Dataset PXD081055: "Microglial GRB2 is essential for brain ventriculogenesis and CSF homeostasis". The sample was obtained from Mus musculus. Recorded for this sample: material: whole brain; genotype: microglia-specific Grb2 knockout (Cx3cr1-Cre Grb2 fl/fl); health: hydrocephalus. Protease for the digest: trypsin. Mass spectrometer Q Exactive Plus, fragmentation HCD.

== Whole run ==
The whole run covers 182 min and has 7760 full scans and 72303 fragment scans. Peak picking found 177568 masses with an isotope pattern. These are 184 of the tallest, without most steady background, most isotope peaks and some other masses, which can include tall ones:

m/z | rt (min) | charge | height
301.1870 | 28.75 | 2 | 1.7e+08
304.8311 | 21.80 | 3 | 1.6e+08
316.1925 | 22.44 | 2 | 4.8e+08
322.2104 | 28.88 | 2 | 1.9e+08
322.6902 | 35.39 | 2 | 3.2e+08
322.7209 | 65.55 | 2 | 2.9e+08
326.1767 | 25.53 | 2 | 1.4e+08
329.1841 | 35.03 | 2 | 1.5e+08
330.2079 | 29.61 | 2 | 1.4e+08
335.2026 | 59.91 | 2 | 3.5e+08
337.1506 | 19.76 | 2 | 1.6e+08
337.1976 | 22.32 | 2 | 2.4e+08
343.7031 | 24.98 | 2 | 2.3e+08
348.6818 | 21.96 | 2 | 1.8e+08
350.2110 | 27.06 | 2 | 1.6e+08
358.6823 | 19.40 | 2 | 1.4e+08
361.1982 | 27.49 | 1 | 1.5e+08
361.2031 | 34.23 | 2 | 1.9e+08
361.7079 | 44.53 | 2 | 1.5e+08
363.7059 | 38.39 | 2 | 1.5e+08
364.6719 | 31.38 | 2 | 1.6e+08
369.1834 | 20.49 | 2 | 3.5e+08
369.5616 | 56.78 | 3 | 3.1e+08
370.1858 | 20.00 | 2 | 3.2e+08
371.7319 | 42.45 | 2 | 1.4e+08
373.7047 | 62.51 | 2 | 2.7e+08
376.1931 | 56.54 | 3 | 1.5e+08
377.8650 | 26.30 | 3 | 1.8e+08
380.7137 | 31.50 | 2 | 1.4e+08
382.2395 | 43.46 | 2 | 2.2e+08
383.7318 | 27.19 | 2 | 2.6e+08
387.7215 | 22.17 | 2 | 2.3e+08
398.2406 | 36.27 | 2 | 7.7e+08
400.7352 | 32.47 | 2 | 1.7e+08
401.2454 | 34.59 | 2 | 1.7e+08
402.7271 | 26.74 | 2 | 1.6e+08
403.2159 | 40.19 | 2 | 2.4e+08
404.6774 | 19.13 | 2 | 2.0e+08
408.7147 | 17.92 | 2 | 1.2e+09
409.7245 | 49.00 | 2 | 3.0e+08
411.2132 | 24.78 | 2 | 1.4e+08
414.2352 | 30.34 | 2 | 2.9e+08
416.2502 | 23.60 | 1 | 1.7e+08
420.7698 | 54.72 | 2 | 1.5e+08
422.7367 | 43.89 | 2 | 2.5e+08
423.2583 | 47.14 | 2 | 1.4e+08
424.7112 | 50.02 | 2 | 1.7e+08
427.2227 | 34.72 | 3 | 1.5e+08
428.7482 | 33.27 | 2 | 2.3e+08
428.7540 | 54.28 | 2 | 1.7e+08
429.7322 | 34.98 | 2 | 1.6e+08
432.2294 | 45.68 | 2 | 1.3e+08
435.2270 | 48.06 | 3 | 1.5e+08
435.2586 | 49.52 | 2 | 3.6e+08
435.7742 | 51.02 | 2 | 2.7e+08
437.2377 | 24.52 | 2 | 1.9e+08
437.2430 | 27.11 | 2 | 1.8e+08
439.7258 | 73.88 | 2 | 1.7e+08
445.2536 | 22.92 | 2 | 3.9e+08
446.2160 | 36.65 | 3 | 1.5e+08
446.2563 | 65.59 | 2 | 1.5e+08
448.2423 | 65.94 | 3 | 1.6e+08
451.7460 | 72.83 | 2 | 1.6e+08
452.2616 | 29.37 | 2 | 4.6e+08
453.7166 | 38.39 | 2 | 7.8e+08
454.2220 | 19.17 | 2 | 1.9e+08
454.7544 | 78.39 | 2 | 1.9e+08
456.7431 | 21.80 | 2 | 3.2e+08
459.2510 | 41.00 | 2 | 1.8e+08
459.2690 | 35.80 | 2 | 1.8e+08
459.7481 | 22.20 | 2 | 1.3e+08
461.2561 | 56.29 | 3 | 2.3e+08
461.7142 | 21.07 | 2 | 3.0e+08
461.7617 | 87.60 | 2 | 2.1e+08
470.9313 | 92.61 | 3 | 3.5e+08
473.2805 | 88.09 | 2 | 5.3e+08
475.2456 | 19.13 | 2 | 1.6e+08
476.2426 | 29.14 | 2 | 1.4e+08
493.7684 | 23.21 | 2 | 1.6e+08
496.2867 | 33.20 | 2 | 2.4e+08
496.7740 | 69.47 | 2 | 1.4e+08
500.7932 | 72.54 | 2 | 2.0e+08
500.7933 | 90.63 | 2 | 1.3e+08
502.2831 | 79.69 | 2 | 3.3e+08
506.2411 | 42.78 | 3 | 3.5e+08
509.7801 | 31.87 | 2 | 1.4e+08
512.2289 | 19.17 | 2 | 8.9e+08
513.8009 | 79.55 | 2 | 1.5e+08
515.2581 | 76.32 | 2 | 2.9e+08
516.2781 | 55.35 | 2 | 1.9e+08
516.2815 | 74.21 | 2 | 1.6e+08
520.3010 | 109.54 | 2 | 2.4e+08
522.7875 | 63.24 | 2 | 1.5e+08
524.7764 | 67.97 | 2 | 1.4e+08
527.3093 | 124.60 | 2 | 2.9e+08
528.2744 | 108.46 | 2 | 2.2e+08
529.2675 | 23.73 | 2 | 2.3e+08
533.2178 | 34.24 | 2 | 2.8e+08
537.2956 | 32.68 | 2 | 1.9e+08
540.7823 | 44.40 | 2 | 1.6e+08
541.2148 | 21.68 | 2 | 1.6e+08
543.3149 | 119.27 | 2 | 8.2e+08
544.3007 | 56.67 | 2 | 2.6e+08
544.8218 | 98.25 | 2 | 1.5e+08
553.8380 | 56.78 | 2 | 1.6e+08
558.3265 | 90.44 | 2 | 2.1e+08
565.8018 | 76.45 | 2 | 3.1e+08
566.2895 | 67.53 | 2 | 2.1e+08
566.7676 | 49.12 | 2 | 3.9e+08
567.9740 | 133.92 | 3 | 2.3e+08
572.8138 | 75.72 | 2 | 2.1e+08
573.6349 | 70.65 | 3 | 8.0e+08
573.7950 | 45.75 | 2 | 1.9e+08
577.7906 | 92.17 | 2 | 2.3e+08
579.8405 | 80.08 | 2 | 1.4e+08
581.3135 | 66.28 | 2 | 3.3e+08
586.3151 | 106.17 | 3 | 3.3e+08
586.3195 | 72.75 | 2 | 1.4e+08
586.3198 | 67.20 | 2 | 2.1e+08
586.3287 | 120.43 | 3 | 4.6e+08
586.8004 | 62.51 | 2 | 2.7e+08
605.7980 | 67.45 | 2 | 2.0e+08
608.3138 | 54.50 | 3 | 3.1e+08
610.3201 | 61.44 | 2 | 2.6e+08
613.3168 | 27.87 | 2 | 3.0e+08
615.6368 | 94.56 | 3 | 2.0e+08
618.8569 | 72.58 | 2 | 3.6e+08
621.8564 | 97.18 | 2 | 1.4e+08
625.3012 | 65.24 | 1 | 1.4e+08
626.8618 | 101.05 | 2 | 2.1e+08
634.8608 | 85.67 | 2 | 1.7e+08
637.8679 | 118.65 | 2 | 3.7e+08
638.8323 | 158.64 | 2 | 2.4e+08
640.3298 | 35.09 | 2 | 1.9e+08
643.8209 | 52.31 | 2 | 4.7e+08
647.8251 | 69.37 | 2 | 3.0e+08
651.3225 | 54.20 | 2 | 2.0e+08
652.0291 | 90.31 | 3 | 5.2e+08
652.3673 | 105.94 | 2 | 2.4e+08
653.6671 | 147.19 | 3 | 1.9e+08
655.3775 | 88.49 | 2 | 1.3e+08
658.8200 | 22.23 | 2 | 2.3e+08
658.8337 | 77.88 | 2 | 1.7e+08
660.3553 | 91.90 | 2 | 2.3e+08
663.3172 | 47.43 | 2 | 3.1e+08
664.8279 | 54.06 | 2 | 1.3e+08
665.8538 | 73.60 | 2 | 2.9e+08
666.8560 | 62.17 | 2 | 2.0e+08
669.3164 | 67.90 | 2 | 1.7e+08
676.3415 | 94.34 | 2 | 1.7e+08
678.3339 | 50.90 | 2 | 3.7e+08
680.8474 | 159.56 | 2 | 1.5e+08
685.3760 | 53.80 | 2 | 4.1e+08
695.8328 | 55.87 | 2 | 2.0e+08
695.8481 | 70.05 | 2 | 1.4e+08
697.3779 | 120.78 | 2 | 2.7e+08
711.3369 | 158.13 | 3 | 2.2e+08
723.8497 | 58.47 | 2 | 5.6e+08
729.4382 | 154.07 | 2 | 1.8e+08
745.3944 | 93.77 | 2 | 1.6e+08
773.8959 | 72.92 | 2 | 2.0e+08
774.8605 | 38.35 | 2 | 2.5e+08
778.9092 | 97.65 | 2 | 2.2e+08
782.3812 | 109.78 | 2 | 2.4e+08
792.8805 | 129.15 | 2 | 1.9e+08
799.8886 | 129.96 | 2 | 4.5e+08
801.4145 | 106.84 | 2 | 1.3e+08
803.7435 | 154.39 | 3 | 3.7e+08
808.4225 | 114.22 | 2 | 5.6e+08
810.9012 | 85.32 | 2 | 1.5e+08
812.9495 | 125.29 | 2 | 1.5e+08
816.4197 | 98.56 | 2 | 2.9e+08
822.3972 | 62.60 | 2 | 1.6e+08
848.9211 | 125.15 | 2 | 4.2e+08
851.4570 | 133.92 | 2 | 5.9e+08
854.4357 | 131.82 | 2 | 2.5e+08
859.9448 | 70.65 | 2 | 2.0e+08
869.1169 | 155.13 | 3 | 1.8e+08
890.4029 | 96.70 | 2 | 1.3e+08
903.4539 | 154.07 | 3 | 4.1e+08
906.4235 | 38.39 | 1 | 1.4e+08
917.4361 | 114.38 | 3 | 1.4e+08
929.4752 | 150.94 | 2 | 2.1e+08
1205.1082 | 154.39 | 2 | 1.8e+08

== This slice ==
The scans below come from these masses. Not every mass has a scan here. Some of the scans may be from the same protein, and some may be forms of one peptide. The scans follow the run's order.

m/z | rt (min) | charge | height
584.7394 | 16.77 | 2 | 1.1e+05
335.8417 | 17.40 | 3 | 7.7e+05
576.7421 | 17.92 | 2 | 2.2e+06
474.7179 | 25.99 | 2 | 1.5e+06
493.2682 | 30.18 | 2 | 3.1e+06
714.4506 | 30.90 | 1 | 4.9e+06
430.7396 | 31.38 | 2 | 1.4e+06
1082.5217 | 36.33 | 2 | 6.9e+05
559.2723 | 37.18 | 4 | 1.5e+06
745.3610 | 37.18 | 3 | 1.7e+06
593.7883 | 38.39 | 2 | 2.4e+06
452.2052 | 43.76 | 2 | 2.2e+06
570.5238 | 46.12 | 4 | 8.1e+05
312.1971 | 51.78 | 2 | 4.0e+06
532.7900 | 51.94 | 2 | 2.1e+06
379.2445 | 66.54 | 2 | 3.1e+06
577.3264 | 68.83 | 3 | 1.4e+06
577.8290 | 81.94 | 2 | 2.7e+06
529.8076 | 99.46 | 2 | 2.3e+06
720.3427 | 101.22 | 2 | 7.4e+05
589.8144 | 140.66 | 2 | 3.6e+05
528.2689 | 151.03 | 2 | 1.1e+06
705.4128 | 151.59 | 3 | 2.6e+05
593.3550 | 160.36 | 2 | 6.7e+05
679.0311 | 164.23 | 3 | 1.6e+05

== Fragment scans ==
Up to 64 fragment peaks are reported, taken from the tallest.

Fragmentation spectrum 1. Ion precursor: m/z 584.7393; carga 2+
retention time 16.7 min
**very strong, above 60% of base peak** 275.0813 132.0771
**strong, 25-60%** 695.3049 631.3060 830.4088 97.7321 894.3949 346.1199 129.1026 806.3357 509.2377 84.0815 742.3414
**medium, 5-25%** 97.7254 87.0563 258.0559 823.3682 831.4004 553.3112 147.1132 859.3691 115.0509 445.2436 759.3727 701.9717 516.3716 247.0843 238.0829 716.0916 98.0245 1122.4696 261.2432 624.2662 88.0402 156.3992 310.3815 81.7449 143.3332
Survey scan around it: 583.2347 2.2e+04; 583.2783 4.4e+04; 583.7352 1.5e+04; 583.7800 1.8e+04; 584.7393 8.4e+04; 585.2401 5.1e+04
Identified fragments: y1 147.11 | y5 509.24 | y7 695.30 | y8 823.37 | y9 894.39 | b2 275.08 | b3 346.12 | y1-H2O 129.10 | y5-CH4SO 445.24 | y7-CH4SO 631.31 | y8-NH3 806.34 | b2-NH3 258.06 | a1 87.06 | a2 247.08 | Imm-K-NH3 84.08
Match: NC[Carbamidomethyl]AQGEGSM[Oxidation]AK (99%)
Protein: (E3-independent) E2 ubiquitin-conjugating enzyme UBE2O (Ube2o, Q6ZPJ3)

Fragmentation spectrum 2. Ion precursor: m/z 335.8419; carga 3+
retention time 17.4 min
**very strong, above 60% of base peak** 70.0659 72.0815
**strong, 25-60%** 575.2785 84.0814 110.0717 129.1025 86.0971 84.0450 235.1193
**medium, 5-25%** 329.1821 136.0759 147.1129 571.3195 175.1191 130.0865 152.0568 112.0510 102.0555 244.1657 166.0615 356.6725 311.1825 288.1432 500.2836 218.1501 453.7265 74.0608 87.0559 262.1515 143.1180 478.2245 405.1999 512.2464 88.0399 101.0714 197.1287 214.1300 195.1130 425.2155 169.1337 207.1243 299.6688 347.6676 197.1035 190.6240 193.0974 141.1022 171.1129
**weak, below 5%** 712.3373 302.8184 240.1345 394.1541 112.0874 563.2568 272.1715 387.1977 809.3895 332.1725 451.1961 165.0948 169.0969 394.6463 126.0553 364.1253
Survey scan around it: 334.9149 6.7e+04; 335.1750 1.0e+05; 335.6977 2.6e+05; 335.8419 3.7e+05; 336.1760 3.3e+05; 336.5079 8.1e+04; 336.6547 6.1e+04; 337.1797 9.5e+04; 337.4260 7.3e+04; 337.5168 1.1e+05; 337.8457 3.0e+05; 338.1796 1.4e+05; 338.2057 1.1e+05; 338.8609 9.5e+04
Identified fragments: y1 175.12 | y4 478.22 | y5 575.28 | y5 2+ 288.14 | y6 712.34 | y6 2+ 356.67 | y7 809.39 | y7 2+ 405.20 | y8 2+ 453.73 | y8 3+ 302.82 | b2 197.13 | y6-H2O 2+ 347.67 | a2 169.13 | internal-PPH 332.17 | Imm-P 70.07 | Imm-V 72.08 | Imm-E-H2O 84.05 | Imm-E 102.06 | Imm-H 110.07 | Imm-R-NH3 112.09
Match: VPPHPSSER (99%)
Protein: Isoform 1B of Gamma-aminobutyric acid type B receptor subunit 1 (Gabbr1, Q9WV18-2) (or a close relative)

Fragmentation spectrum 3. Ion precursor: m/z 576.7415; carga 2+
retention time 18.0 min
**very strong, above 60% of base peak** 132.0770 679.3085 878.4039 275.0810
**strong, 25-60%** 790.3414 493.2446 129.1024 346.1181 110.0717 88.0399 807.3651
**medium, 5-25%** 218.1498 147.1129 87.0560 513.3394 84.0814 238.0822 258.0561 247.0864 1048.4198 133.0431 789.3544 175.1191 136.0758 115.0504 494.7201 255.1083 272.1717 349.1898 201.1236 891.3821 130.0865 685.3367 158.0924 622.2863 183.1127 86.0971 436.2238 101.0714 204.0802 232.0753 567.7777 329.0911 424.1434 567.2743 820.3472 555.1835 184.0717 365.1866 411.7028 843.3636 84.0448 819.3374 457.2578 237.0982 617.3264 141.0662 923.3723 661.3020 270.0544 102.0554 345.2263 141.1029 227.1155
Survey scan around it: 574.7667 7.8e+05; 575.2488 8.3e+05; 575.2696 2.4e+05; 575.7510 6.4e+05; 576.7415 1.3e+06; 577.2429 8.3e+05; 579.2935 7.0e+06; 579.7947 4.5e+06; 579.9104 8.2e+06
Against scan 1, this peptide measures about 16.00 Da lighter. Shared peaks include scan 1's b2, b3 and y1. Moved by the same mass: scan 1's y5 to 493.24, y7 to 679.31, y8 to 807.37, y9 to 878.40.
Identified fragments: y1 147.11 | y2 218.15 | y3 349.19 | y4 436.22 | y5 493.24 | y6 622.29 | y7 679.31 | y8 807.37 | y9 878.40 | b2 275.08 | b3 346.12 | y1-H2O 129.10 | y1-NH3 130.09 | y2-NH3 201.12 | y7-H2O 661.30 | y8-H2O 789.35 | y8-NH3 790.34 | b2-NH3 258.06 | b3-NH3 329.09 | a1 87.06 | a2 247.09 | internal-C[Carbamidomethyl]A-CO 204.08 | internal-C[Carbamidomethyl]A 232.08 | Imm-E-H2O 84.04 | Imm-K-NH3 84.08 | Imm-Q 101.07 | Imm-E 102.06 | Imm-C(cam) 133.04
Match: NC[Carbamidomethyl]AQGEGSMAK (99%)
Protein: (E3-independent) E2 ubiquitin-conjugating enzyme UBE2O (Ube2o, Q6ZPJ3)

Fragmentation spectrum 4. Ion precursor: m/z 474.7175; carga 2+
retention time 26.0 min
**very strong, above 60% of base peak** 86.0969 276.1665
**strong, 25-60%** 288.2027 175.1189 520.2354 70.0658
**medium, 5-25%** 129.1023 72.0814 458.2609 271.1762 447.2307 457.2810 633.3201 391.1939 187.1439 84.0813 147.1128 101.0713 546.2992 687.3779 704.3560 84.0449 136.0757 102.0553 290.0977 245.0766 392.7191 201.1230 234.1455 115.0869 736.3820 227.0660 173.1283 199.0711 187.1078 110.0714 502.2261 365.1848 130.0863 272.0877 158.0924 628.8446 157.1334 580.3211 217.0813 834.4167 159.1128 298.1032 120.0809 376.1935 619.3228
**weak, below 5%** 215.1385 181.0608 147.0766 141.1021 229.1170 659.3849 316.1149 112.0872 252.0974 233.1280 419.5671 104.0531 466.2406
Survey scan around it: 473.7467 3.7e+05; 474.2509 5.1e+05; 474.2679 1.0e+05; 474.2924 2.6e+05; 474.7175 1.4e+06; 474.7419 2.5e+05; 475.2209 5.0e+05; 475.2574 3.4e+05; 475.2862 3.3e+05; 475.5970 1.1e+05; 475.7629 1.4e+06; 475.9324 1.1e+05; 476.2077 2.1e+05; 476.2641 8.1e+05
Identified fragments: y1 175.12 | y2 276.17 | y3 391.19 | y4 520.24 | y5 633.32 | y6 704.36 | b2 245.08 | b3 316.11 | y1-NH3 158.09 | y4-H2O 502.23 | b2-H2O 227.07 | b3-H2O 298.10 | a1 102.06 | a2 217.08 | Imm-E-H2O 84.04 | Imm-L/I 86.10 | Imm-R-NH3 112.09
Match: EDALEDTR (99%)
Protein: Clusterin (Clu, Q06890)

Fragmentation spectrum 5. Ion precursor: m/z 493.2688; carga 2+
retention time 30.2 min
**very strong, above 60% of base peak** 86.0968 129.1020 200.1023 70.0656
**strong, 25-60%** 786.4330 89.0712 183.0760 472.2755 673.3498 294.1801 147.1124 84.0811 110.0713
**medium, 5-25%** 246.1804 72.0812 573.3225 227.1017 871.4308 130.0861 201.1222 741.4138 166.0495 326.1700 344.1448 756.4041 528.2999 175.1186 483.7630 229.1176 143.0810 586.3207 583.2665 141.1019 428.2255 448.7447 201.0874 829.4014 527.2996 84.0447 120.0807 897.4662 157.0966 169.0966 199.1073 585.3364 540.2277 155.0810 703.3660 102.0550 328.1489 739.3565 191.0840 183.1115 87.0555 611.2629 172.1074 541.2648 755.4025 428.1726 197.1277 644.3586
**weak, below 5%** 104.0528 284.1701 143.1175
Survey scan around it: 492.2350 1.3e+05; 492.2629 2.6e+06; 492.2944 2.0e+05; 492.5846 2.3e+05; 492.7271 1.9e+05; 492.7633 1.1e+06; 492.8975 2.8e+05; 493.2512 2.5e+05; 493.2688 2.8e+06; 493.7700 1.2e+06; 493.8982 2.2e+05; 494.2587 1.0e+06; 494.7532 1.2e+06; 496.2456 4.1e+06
Identified fragments: y1 147.11 | y2 246.18 | y4 472.28 | y5 586.32 | y6 673.35 | y7 786.43 | b2 200.10 | y1-H2O 129.10 | y1-NH3 130.09 | y8-NH3 897.47 | y8-H2O 2+ 448.74 | b2-NH3 183.08 | a2 172.11 | internal-LS-H2O 183.11 | internal-PE-CO 199.11 | internal-LS 201.12 | internal-PE 227.10 | internal-EV 229.12 | internal-PEV 326.17 | Imm-P 70.07 | Imm-V 72.08 | Imm-E-H2O 84.04 | Imm-K-NH3 84.08 | Imm-L/I 86.10 | Imm-N 87.06 | Imm-E 102.06
Match: AQLSNPEVK (99%)
Protein: Plexin-A1 (Plxna1, P70206)

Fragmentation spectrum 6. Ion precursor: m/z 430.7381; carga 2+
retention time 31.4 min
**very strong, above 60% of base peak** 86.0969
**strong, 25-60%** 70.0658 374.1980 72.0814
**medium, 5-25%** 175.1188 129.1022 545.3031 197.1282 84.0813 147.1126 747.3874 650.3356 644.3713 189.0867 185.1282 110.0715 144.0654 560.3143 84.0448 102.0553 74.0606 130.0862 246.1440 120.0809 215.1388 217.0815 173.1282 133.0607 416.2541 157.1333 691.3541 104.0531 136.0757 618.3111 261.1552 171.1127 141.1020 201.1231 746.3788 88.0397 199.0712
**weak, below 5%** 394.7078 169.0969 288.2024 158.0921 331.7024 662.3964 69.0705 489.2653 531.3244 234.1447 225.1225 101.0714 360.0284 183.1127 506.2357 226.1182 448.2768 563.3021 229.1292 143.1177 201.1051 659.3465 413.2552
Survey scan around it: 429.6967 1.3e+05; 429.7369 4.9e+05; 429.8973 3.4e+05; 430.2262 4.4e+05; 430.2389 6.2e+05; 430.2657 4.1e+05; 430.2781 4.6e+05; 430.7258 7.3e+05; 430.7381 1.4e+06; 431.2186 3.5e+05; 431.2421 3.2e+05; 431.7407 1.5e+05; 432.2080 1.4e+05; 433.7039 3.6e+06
Identified fragments: y1 147.11 | y2 234.14 | y4 448.28 | y5 563.30 | y6 650.34 | y7 747.39 | y7 2+ 374.20 | y1-H2O 129.10 | y1-NH3 130.09 | internal-LS-CO 173.13 | internal-LS-H2O 183.11 | internal-DT-CO 189.09 | internal-TL-H2O 197.13 | internal-DT-H2O 199.07 | internal-LS 201.12 | internal-TL 215.14 | internal-DT 217.08 | Imm-P 70.07 | Imm-T 74.06 | Imm-K-NH3 84.08 | Imm-L/I 86.10 | Imm-D 88.04
Match: IPSDTLSK (99%)
Protein: Plexin-A1 (Plxna1, P70206)

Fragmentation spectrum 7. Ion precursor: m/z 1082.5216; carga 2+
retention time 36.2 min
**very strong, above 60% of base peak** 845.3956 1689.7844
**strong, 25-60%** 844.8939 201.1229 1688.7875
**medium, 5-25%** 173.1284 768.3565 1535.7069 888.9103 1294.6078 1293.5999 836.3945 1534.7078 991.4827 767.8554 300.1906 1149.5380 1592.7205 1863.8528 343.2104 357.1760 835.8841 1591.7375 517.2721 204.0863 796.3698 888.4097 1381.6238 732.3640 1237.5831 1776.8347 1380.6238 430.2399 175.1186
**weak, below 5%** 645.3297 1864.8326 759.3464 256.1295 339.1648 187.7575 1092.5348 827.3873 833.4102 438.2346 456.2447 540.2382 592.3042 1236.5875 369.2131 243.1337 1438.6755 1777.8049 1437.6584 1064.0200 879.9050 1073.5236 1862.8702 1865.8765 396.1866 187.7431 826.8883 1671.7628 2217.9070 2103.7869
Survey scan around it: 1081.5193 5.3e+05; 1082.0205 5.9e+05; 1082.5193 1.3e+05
Identified fragments: nothing assigned
Match: unassigned

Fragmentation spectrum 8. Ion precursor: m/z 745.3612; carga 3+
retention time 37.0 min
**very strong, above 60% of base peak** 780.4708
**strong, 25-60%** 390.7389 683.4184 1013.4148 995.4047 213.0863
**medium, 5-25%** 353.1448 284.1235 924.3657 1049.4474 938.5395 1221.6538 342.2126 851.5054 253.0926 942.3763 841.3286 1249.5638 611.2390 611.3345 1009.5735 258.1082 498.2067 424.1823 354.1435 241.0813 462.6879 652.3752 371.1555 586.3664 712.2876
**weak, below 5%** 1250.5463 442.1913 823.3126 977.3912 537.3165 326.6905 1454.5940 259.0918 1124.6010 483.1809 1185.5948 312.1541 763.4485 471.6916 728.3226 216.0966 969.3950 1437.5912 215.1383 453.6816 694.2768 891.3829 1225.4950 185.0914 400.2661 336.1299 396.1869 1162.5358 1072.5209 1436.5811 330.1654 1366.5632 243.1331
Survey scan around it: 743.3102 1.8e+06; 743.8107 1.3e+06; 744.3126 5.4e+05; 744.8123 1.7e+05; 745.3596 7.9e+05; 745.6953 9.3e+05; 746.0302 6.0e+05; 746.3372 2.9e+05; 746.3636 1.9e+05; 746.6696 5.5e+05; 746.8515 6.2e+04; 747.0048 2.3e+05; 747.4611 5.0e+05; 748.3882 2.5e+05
Identified fragments: y3 400.27 | y5 586.37 | y6 683.42 | y6 2+ 342.21 | y7 780.47 | y7 2+ 390.74 | y8 851.51 | y9 938.54 | y10 1009.57 | y11 1124.60 | y12 1221.65 | y12 2+ 611.33 | b2 253.09 | b3 354.14 | b4 483.18 | b5 611.24 | b6 712.29 | b7 841.33 | b8 942.38 | b8 2+ 471.69 | b9 1013.41 | b11 1225.50 | b14 1454.59 | y7-NH3 763.45 | b3-H2O 336.13 | b6-H2O 694.28 | b7-H2O 823.31 | b8-H2O 924.37 | b8-H2O 2+ 462.69 | b9-H2O 995.40 | b9-H2O 2+ 498.21 | b14-H2O 1436.58 | internal-PS 185.09 | internal-PD 213.09 | internal-EQ 258.11 | internal-APD 284.12 | internal-PDAS 371.16 | internal-PDASA 442.19 | internal-PPSVR 537.32 | b14-H2O isotope 1437.59
Match: DHTEQTETAPDASAPPSVRPK (99%)
Protein: (E3-independent) E2 ubiquitin-conjugating enzyme UBE2O (Ube2o, Q6ZPJ3)

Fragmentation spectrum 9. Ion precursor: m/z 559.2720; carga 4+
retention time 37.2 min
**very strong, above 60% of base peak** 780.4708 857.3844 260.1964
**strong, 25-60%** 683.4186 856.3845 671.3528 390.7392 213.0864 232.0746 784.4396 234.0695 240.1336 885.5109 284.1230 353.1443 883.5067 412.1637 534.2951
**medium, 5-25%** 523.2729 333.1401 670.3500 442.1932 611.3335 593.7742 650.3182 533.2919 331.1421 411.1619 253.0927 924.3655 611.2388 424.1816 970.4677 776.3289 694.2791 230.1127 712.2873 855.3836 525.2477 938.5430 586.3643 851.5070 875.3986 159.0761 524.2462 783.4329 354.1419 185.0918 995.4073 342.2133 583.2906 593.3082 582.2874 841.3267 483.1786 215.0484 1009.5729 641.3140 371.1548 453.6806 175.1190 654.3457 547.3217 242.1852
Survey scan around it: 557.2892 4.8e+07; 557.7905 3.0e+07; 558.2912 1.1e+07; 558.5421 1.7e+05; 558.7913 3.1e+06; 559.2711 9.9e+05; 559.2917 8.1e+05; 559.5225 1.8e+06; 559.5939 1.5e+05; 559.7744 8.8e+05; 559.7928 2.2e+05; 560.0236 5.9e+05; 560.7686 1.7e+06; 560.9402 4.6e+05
The same neutral mass as scan 8, in a different charge state and at about the same time. The peaks in common include scan 8's y6, y6 2+, y7, y7 2+, y8, y9, y10 and y12 2+.
Identified fragments: y5 586.36 | y6 683.42 | y6 2+ 342.21 | y7 780.47 | y7 2+ 390.74 | y8 851.51 | y9 938.54 | y10 1009.57 | y12 2+ 611.33 | b2 253.09 | b3 354.14 | b4 483.18 | b5 611.24 | b6 712.29 | b7 841.33 | b15 2+ 776.33 | b6-H2O 694.28 | b7-H2O 2+ 412.16 | b8-H2O 924.37 | b9-H2O 995.41 | internal-ASA 230.11 | internal-APD 284.12 | internal-PDAS 371.15 | internal-PDASA 442.19
Match: DHTEQTETAPDASAPPSVRPK (99%)
Protein: (E3-independent) E2 ubiquitin-conjugating enzyme UBE2O (Ube2o, Q6ZPJ3)

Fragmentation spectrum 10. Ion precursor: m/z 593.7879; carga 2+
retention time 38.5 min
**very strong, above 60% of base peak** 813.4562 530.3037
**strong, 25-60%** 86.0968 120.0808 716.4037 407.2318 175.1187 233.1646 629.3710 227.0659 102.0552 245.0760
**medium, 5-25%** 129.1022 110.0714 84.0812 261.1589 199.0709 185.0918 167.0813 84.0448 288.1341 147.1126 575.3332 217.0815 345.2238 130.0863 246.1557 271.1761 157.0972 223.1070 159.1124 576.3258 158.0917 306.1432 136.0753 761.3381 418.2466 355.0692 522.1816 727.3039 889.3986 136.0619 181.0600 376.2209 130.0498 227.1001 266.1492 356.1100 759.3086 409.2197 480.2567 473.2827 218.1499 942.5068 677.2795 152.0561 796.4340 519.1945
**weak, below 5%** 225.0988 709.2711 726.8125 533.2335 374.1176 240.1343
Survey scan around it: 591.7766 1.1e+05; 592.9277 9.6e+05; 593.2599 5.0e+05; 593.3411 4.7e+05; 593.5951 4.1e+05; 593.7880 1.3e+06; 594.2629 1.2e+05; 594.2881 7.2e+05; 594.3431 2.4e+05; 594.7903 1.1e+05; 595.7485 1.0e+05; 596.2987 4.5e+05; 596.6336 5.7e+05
Identified fragments: y1 175.12 | y2 246.16 | y3 345.22 | y4 473.28 | y5 530.30 | y6 629.37 | y7 716.40 | y8 813.46 | y8 2+ 407.23 | y9 942.51 | b2 245.08 | b3 374.12 | y1-NH3 158.09 | y8-NH3 796.43 | b2-H2O 227.07 | b3-H2O 356.11 | a1 102.06 | a2 217.08 | internal-VG-CO 129.10 | internal-VG 157.10 | internal-PS-H2O 167.08 | internal-PS 185.09 | internal-EP 227.10 | Imm-E-H2O 84.04
Match: EDEPSVGQVAR (99%)
Protein: (E3-independent) E2 ubiquitin-conjugating enzyme UBE2O (Ube2o, Q6ZPJ3)

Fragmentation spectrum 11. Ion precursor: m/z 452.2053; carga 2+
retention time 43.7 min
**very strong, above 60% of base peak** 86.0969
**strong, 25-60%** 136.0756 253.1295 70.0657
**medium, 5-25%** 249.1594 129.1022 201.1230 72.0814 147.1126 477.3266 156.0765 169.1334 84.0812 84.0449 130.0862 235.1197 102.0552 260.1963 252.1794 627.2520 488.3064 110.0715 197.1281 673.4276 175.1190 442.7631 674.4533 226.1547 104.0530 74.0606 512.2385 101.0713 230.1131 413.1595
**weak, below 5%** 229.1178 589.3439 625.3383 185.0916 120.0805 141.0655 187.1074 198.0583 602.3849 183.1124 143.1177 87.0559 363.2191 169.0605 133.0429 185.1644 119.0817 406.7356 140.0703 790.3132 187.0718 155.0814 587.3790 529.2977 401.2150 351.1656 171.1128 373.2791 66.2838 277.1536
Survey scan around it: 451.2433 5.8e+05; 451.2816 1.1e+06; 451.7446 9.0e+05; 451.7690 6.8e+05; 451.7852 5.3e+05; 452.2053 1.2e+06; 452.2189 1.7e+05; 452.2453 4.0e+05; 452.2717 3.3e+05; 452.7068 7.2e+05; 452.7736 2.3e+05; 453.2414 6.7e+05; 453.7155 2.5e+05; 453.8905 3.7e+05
Identified fragments: y1 156.08 | y2 253.13 | y3 413.16 | y5 627.25 | y6 790.31 | b2 277.15 | y2-H2O 235.12 | a2 249.16 | Imm-P 70.07 | Imm-V 72.08 | Imm-L/I 86.10 | Imm-H 110.07 | Imm-C(cam) 133.04 | Imm-Y 136.08
Match: LYDVC[Carbamidomethyl]PH (80%)
Protein: (E3-independent) E2 ubiquitin-conjugating enzyme UBE2O (Ube2o, Q6ZPJ3), if the peptide is right

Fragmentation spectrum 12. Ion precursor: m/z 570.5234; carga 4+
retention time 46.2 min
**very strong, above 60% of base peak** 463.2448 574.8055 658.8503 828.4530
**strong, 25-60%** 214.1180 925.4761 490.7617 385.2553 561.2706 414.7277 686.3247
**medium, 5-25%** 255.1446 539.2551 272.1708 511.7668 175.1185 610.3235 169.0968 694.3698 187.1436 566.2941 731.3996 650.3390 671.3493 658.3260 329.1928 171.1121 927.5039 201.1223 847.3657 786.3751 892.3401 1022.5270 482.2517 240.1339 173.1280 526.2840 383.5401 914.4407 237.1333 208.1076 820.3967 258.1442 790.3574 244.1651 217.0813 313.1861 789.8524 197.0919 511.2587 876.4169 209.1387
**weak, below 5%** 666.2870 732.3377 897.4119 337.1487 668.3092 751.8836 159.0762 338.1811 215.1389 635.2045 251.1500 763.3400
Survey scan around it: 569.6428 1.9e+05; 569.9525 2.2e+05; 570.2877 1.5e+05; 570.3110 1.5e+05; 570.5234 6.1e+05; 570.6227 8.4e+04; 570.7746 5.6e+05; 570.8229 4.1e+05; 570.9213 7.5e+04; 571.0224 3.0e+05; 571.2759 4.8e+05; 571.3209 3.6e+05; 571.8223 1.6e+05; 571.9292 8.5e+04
Identified fragments: y1 175.12 | y3 329.19 | y8 2+ 490.76 | y9 2+ 526.28 | y10 2+ 574.81 | y10 3+ 383.54 | y11 2+ 610.32 | y12 2+ 658.85 | y13 2+ 694.37 | y13 3+ 463.24 | y14 2+ 751.88 | b2 171.11 | b3 258.14 | b10 892.34 | y8-NH3 2+ 482.25 | y10-NH3 2+ 566.29 | y12-NH3 2+ 650.34 | b3-H2O 240.13 | internal-AS 159.08 | internal-AP 169.10
Match: VASASGGSC[Carbamidomethyl]DAPAPAPFNHRPGR (99%)
Protein: Drebrin (Dbn1, Q9QXS6)

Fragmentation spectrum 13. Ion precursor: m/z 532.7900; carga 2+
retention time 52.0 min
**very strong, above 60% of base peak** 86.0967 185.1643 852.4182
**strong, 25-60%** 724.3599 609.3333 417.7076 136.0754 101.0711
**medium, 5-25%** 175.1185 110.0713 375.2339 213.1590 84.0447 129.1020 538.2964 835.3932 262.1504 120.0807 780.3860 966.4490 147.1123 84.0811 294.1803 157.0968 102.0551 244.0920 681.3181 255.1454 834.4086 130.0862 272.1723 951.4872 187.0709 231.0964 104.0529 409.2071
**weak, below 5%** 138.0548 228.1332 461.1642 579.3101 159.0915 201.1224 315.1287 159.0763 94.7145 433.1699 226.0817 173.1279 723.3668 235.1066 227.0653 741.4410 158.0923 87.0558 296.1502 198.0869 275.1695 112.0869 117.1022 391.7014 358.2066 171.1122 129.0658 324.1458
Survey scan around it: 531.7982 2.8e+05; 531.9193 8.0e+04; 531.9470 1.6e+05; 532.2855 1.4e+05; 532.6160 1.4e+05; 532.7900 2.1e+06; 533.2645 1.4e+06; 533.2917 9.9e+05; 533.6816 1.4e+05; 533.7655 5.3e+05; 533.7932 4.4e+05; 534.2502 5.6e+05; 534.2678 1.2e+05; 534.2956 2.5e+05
Identified fragments: y1 175.12 | y2 262.15 | y3 375.23 | y4 538.30 | y5 609.33 | y6 724.36 | y7 852.42 | y8 951.49 | b2 213.16 | y1-NH3 158.09 | y3-NH3 358.21 | y7-H2O 834.41 | y7-NH3 835.39 | y7-H2O 2+ 417.71 | a2 185.16 | internal-DA-CO 159.08 | internal-LS-CO 173.13 | internal-DA 187.07 | internal-LS 201.12 | internal-VQ 228.13 | internal-AY 235.11 | internal-QD 244.09 | internal-QDA 315.13 | Imm-Q-NH3 84.04 | Imm-L/I 86.10 | Imm-Q 101.07 | Imm-R-NH3 112.09 | Imm-Y 136.08
Match: LVQDAYLSR (99%)
Protein: Plexin-A1 (Plxna1, P70206)

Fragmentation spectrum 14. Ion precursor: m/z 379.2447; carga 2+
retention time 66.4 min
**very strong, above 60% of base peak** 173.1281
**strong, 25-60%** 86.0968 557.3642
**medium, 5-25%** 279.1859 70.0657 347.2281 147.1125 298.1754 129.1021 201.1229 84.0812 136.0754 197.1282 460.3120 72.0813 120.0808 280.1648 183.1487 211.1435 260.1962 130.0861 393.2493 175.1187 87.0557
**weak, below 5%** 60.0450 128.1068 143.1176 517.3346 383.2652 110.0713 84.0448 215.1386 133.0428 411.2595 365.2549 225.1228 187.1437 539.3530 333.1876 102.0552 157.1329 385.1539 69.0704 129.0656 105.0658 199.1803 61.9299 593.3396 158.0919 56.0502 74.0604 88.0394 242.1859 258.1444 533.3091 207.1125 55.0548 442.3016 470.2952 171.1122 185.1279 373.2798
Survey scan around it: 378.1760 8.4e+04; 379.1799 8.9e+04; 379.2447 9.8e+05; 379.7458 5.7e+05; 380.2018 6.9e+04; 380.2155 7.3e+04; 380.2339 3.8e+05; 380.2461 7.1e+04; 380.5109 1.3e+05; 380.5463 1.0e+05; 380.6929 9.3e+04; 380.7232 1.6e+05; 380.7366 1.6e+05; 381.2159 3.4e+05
Identified fragments: y1 147.11 | y2 260.20 | y3 347.23 | y4 460.31 | y5 557.36 | y5 2+ 279.19 | b2 201.12 | b3 298.18 | b4 411.26 | y1-H2O 129.10 | y1-NH3 130.09 | y2-H2O 242.19 | y4-H2O 442.30 | y5-H2O 539.35 | b3-H2O 280.16 | b4-H2O 393.25 | a1 60.05 | a2 173.13 | a4 383.27 | internal-IP-CO 183.15 | internal-IP 211.14 | Imm-P 70.07 | Imm-K-NH3 84.08 | Imm-L/I 86.10
Match: SIPLSIK (98%)
Protein: (E3-independent) E2 ubiquitin-conjugating enzyme UBE2O (Ube2o, Q6ZPJ3)

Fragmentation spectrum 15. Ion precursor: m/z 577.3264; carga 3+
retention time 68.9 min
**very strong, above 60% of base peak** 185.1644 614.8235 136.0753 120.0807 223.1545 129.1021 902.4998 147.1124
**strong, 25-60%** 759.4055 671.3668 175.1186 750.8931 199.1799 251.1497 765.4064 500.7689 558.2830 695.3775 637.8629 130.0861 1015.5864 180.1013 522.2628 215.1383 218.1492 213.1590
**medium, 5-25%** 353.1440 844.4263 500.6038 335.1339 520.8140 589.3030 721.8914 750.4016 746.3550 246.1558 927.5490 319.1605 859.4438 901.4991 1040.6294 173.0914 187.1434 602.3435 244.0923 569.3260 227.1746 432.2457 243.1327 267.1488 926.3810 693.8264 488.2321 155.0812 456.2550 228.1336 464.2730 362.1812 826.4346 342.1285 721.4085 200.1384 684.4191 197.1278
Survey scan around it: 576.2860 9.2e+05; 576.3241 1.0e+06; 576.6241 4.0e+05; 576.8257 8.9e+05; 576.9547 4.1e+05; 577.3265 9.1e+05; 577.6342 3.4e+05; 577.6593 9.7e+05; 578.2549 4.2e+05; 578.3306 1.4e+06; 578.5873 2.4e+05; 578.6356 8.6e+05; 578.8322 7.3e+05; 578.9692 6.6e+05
Identified fragments: y1 147.11 | y2 218.15 | y9 2+ 464.27 | y10 1040.63 | y10 2+ 520.81 | y11 2+ 602.34 | y12 2+ 637.86 | y13 2+ 695.38 | y14 2+ 759.41 | b2 213.16 | y1-H2O 129.10 | y1-NH3 130.09 | y2-H2O 200.14 | y14-H2O 2+ 750.40 | y14-NH3 2+ 750.89 | a2 185.16 | Imm-Y 136.08
Match: LVQDAYLSRPGQALAK (99%)
Protein: Plexin-A1 (Plxna1, P70206)

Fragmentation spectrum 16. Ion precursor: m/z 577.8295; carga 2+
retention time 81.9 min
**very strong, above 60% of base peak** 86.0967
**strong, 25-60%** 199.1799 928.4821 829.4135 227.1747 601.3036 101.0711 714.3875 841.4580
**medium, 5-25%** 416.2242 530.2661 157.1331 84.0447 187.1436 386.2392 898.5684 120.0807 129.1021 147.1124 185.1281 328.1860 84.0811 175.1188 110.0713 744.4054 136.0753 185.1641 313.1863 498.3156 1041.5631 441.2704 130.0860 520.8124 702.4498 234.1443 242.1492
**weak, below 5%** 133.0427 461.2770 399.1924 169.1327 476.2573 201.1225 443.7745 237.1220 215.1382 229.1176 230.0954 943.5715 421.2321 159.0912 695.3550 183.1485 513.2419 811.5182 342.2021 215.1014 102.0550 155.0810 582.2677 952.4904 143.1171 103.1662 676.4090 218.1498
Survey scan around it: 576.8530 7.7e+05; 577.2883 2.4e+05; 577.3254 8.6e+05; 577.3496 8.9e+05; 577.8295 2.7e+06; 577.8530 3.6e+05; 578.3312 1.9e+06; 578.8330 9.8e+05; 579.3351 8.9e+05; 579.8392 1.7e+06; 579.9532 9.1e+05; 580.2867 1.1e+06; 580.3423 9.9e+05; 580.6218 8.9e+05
Identified fragments: y1 175.12 | y4 416.22 | y5 530.27 | y6 601.30 | y7 714.39 | y8 829.41 | y9 928.48 | y10 1041.56 | b2 227.17 | b4 441.27 | y5-NH3 513.24 | a2 199.18 | internal-LA-CO 157.13 | internal-LA 185.13 | internal-DL-CO 201.12 | internal-VD 215.10 | internal-DL 229.12 | internal-LVD 328.19 | Imm-L/I 86.10
Match: ILVDLANPSGR (99%)
Protein: Plexin-A1 (Plxna1, P70206)

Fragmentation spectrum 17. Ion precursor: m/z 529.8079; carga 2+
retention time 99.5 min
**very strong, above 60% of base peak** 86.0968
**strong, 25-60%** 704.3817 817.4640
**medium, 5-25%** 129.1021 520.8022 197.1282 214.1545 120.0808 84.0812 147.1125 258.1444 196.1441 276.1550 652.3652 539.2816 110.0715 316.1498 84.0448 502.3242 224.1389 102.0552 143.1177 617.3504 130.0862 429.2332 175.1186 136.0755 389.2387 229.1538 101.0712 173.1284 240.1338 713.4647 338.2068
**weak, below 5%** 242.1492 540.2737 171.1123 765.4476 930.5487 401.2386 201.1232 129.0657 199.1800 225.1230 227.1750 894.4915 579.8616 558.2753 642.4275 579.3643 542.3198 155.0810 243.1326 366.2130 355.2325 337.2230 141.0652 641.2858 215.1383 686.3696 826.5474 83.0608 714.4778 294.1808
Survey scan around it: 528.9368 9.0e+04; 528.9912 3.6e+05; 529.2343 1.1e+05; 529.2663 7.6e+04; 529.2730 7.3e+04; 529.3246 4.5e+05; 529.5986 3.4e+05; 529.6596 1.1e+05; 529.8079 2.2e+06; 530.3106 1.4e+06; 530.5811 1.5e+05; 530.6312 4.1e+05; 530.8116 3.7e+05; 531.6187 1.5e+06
Identified fragments: y1 147.11 | y2 276.16 | y3 389.24 | y4 502.32 | y5 617.35 | y6 704.38 | y7 817.46 | y8 930.55 | b2 242.15 | b3 355.23 | y1-H2O 129.10 | y1-NH3 130.09 | y2-H2O 258.14 | y6-H2O 686.37 | b2-H2O 224.14 | b2-NH3 225.12 | b3-H2O 337.22 | b3-NH3 338.21 | b5-H2O 539.28 | b6-H2O 652.37 | b7-H2O 765.45 | b8-H2O 894.49 | a1 101.07 | a2 214.15 | precursor-H2O 2+ 520.80 | internal-LS-CO 173.13 | internal-LL-CO 199.18 | internal-LS 201.12 | internal-IE-CO 215.14 | internal-LL 227.18 | internal-IE 243.13 | internal-LSD 316.15 | internal-LLSD 429.23 | Imm-E-H2O 84.04 | Imm-K-NH3 84.08 | Imm-L/I 86.10 | Imm-E 102.06
Match: QLLSDLIEK (99%)
Protein: Plexin-A1 (Plxna1, P70206)

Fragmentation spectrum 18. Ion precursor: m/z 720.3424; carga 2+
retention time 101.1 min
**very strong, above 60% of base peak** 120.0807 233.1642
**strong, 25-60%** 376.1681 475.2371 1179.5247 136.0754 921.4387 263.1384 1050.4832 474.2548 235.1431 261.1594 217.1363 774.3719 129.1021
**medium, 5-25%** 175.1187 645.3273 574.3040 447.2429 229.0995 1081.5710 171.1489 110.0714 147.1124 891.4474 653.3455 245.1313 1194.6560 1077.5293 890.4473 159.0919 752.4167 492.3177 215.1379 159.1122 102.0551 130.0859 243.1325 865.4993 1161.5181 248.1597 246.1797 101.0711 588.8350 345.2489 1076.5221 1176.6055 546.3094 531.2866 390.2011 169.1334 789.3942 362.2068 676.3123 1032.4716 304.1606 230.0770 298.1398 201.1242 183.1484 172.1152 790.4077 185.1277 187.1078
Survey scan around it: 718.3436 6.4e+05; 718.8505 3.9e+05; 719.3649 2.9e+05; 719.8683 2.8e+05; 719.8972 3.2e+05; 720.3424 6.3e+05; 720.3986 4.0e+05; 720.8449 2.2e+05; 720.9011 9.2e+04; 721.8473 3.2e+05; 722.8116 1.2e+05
Identified fragments: y1 175.12 | y2 304.16 | y4 531.29 | y5 645.33 | y6 774.37 | y7 921.44 | y8 1050.48 | y9 1179.52 | b2 261.16 | b3 390.20 | y8-H2O 1032.47 | y9-H2O 1161.52 | a2 233.16 | a3 362.21 | Imm-E 102.06 | Imm-F 120.08
Match: FLEEFENNLER (99%)
Protein: Rap guanine nucleotide exchange factor 2 (Rapgef2, Q8CHG7)

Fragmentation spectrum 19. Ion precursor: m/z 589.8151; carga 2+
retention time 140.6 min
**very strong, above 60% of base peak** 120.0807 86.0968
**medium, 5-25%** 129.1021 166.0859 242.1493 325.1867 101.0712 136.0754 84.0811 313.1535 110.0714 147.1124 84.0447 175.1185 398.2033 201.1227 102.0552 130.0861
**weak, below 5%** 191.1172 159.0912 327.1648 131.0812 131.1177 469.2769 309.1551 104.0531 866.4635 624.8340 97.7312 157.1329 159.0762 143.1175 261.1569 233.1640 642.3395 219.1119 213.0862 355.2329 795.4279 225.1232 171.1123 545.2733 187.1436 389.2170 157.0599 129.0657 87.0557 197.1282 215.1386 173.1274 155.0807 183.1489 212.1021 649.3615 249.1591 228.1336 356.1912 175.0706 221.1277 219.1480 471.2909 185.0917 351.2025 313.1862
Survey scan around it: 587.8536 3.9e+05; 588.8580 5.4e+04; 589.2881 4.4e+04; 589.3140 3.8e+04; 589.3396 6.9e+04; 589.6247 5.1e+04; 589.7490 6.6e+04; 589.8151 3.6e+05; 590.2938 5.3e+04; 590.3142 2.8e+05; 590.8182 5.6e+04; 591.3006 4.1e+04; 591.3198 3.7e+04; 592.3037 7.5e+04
Identified fragments: y1 166.09 | y2 313.15 | b2 242.15 | b3 355.23 | b4 469.28 | b7 795.43 | b8 866.46 | b2-NH3 225.12 | b6-H2O 649.36 | internal-AF-CO 191.12 | internal-NP 212.10 | internal-AF 219.11 | internal-LN 228.13 | internal-PTQ-H2O 309.16 | internal-LNP 325.19 | internal-PTQ 327.16 | internal-QLN 356.19 | internal-PTQA 398.20 | internal-PTQAF 545.27 | Imm-Q-NH3 84.04 | Imm-L/I 86.10 | Imm-N 87.06 | Imm-Q 101.07 | Imm-F 120.08
Match: LQLNPTQAFF (99%)
Protein: Microtubule-associated protein 1 light chain 3 alpha (Map1lc3a, Q91VR7)

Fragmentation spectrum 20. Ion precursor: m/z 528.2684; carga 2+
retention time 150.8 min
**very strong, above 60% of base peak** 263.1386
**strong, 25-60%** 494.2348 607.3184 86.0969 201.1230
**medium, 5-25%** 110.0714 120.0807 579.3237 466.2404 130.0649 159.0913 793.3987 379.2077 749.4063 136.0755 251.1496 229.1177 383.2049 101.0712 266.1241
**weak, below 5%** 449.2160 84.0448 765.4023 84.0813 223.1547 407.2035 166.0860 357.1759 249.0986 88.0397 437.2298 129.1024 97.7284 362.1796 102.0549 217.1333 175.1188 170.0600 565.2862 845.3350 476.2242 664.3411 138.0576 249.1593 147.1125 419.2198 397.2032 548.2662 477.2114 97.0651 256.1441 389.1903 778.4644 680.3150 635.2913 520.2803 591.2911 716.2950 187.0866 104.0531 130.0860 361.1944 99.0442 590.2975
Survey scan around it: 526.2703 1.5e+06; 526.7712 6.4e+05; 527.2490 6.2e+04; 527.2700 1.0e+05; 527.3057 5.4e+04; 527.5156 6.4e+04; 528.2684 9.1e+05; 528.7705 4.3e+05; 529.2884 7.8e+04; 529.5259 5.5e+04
Identified fragments: y1 166.09 | y2 263.14 | y3 449.22 | b2 229.12 | b3 357.18 | b4 494.23 | b5 607.32 | b6 793.40 | b6 2+ 397.20 | b4-H2O 476.22 | b4-NH3 477.21 | b5-NH3 590.30 | a1 88.04 | a2 201.12 | a4 466.24 | a5 579.32 | a6 765.40 | internal-HI-CO 223.15 | internal-HI 251.15 | internal-QH 266.12 | internal-LQH 379.21 | internal-HIW 437.23 | internal-QHIW 565.29 | Imm-Q-NH3 84.04 | Imm-L/I 86.10 | Imm-Q 101.07 | Imm-H 110.07 | Imm-F 120.08 | Imm-W 159.09
Match: DLQHIWPF (98%)
Protein: (E3-independent) E2 ubiquitin-conjugating enzyme UBE2O (Ube2o, Q6ZPJ3)

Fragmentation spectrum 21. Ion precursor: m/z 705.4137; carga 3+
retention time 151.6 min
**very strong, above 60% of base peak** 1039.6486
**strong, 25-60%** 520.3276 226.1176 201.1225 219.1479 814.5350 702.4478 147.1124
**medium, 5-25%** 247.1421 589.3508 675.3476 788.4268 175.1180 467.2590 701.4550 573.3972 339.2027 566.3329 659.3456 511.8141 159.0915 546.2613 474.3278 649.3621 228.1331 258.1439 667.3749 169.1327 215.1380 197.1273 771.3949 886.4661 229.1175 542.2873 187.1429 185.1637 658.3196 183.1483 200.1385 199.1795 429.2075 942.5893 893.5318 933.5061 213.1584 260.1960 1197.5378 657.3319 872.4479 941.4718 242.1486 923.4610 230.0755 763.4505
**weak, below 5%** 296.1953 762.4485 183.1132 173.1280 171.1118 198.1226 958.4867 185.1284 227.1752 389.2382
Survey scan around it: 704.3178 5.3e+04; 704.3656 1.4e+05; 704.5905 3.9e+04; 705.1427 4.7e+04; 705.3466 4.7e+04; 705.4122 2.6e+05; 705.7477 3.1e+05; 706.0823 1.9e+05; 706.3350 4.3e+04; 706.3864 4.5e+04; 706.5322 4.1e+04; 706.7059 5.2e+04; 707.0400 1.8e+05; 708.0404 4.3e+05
Identified fragments: y1 147.11 | y2 260.20 | y3 2+ 187.14 | y4 474.33 | y5 573.40 | y6 701.46 | y7 814.54 | y8 942.59 | y9 1039.65 | y9 2+ 520.33 | b2 247.14 | b6 675.35 | b7 788.43 | y9-NH3 2+ 511.81 | b6-H2O 657.33 | b6-NH3 658.32 | b7-NH3 771.39 | b8-NH3 872.45 | b9-H2O 958.49 | a2 219.15 | internal-VP-CO 169.13 | internal-VT-CO 173.13 | internal-VT-H2O 183.11 | internal-VL-CO 185.16 | internal-VP 197.13 | internal-PQ-CO 198.12 | internal-LL-CO 199.18 | internal-LN-CO 200.14 | internal-VT 201.12 | internal-VL 213.16 | internal-IT 215.14 | internal-PQ 226.12 | internal-LL 227.18 | internal-LN 228.13 | internal-QI 242.15 | internal-PQI 339.20 | internal-LNSN 429.21 | internal-PQIQ 467.26 | internal-PQIQVT 667.37
Match: FVLNSNITSVPQIQVTLLK (99%)
Protein: Dual E2 ubiquitin-conjugating enzyme/E3 ubiquitin-protein ligase BIRC6 (Birc6, O88738)

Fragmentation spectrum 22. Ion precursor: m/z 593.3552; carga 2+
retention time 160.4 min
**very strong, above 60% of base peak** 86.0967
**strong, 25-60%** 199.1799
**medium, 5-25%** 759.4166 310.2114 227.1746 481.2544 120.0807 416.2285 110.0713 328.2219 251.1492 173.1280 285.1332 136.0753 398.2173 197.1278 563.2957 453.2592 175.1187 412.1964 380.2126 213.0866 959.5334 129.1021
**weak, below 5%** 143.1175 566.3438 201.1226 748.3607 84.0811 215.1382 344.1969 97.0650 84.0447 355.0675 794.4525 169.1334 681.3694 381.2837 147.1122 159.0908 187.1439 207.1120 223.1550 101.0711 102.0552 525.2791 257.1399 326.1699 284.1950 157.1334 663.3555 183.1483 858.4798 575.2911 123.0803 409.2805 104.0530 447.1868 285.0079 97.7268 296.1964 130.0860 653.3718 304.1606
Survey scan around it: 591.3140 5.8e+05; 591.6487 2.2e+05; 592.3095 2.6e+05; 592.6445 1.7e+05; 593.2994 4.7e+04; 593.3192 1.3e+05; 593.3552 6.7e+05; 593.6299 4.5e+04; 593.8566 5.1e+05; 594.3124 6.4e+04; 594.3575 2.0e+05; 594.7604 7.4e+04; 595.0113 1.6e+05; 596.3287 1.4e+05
Identified fragments: y3 416.23 | y4 563.30 | y6 759.42 | y6 2+ 380.21 | y7 858.48 | y8 959.53 | b2 227.17 | b3 328.22 | y3-H2O 398.22 | b3-H2O 310.21 | b4-H2O 409.28 | a2 199.18 | internal-VP-CO 169.13 | internal-TV-CO 173.13 | internal-IT-CO 187.14 | internal-VP 197.13 | internal-TV 201.12 | internal-IT 215.14 | internal-HL-CO 223.16 | internal-HL 251.15 | internal-FH-CO 257.14 | internal-FH 285.13 | internal-VPV 296.20 | internal-PVF 344.20 | internal-PVFH 481.25 | Imm-L/I 86.10 | Imm-H 110.07 | Imm-F 120.08
Match: IITVPVFHLF (99%)
Protein: Dual E2 ubiquitin-conjugating enzyme/E3 ubiquitin-protein ligase BIRC6 (Birc6, O88738)

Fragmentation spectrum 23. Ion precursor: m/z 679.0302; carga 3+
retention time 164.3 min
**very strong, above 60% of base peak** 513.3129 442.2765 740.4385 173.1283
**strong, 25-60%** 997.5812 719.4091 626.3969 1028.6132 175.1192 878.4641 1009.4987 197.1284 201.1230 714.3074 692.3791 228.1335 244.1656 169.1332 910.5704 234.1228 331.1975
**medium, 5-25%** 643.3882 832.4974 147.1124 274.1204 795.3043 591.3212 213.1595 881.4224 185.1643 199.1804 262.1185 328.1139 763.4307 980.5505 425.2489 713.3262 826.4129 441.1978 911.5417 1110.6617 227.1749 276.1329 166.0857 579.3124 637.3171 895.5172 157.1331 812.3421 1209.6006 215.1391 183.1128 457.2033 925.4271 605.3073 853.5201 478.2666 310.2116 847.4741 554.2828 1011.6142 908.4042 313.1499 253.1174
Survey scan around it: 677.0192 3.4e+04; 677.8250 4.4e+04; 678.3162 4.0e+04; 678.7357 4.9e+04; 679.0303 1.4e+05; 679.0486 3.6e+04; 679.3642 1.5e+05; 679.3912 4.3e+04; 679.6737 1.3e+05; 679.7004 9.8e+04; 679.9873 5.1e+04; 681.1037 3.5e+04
Identified fragments: y1 175.12 | y4 442.28 | y5 513.31 | y6 626.40 | y7 740.44 | y8 853.52 | y10 997.58 | y11 1110.66 | b2 262.12 | b7 812.34 | b8 925.43 | y4-NH3 425.25 | y10-NH3 980.55 | b7-NH3 795.30 | b8-NH3 908.40 | a2 234.12
Match: NFNSMFAIISGLNLAPVAR (99%)
Protein: Rap guanine nucleotide exchange factor 2 (Rapgef2, Q8CHG7)

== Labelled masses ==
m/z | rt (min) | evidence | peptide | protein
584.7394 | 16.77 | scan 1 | NC[Carbamidomethyl]AQGEGSM[Oxidation]AK | Ube2o
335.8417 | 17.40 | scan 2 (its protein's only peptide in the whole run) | VPPHPSSER | Gabbr1 (or a close relative) (rests on one peptide)
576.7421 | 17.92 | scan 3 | NC[Carbamidomethyl]AQGEGSMAK | Ube2o
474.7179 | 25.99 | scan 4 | EDALEDTR | Clu
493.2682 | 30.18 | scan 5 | AQLSNPEVK | Plxna1
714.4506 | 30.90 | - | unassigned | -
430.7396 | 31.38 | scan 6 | IPSDTLSK | Plxna1
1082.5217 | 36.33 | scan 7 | unassigned | -
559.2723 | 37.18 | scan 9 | DHTEQTETAPDASAPPSVRPK | Ube2o
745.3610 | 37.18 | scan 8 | DHTEQTETAPDASAPPSVRPK | Ube2o
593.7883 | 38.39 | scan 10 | EDEPSVGQVAR | Ube2o
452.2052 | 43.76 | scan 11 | LYDVC[Carbamidomethyl]PH (uncertain) | Ube2o, if the peptide is right
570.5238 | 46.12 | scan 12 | VASASGGSC[Carbamidomethyl]DAPAPAPFNHRPGR | Dbn1
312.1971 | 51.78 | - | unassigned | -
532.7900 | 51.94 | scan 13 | LVQDAYLSR | Plxna1
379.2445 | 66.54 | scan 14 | SIPLSIK | Ube2o
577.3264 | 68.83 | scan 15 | LVQDAYLSRPGQALAK | Plxna1
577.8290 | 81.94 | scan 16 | ILVDLANPSGR | Plxna1
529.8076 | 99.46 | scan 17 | QLLSDLIEK | Plxna1
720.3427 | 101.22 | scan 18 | FLEEFENNLER | Rapgef2
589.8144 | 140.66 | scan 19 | LQLNPTQAFF | Map1lc3a
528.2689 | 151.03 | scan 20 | DLQHIWPF | Ube2o
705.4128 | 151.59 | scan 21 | FVLNSNITSVPQIQVTLLK | Birc6
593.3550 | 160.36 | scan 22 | IITVPVFHLF | Birc6
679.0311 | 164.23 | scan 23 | NFNSMFAIISGLNLAPVAR | Rapgef2

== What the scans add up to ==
- Scans 1, 3, 8, 9, 10, 14 and 20: 5 peptides of (E3-independent) E2 ubiquitin-conjugating enzyme UBE2O (Ube2o, Q6ZPJ3). These scans cover residues 186-193, 369-379, 510-516, 668-678 and 1211-1231 of its 1288 residues. Scan 11 may belong here too.
- Scans 5, 6, 13, 15, 16 and 17: 6 peptides of Plexin-A1 (Plxna1, P70206). These scans cover residues 229-236, 309-324, 458-468, 1031-1039 and 1408-1416 of its 1894 residues.
- Scans 18 and 23: 2 peptides of Rap guanine nucleotide exchange factor 2 (Rapgef2, Q8CHG7). These scans cover residues 353-363 and 803-821 of its 1496 residues.
- Scans 21 and 22: 2 peptides of Dual E2 ubiquitin-conjugating enzyme/E3 ubiquitin-protein ligase BIRC6 (Birc6, O88738). These scans cover residues 1112-1130 and 3983-3992 of its 4882 residues.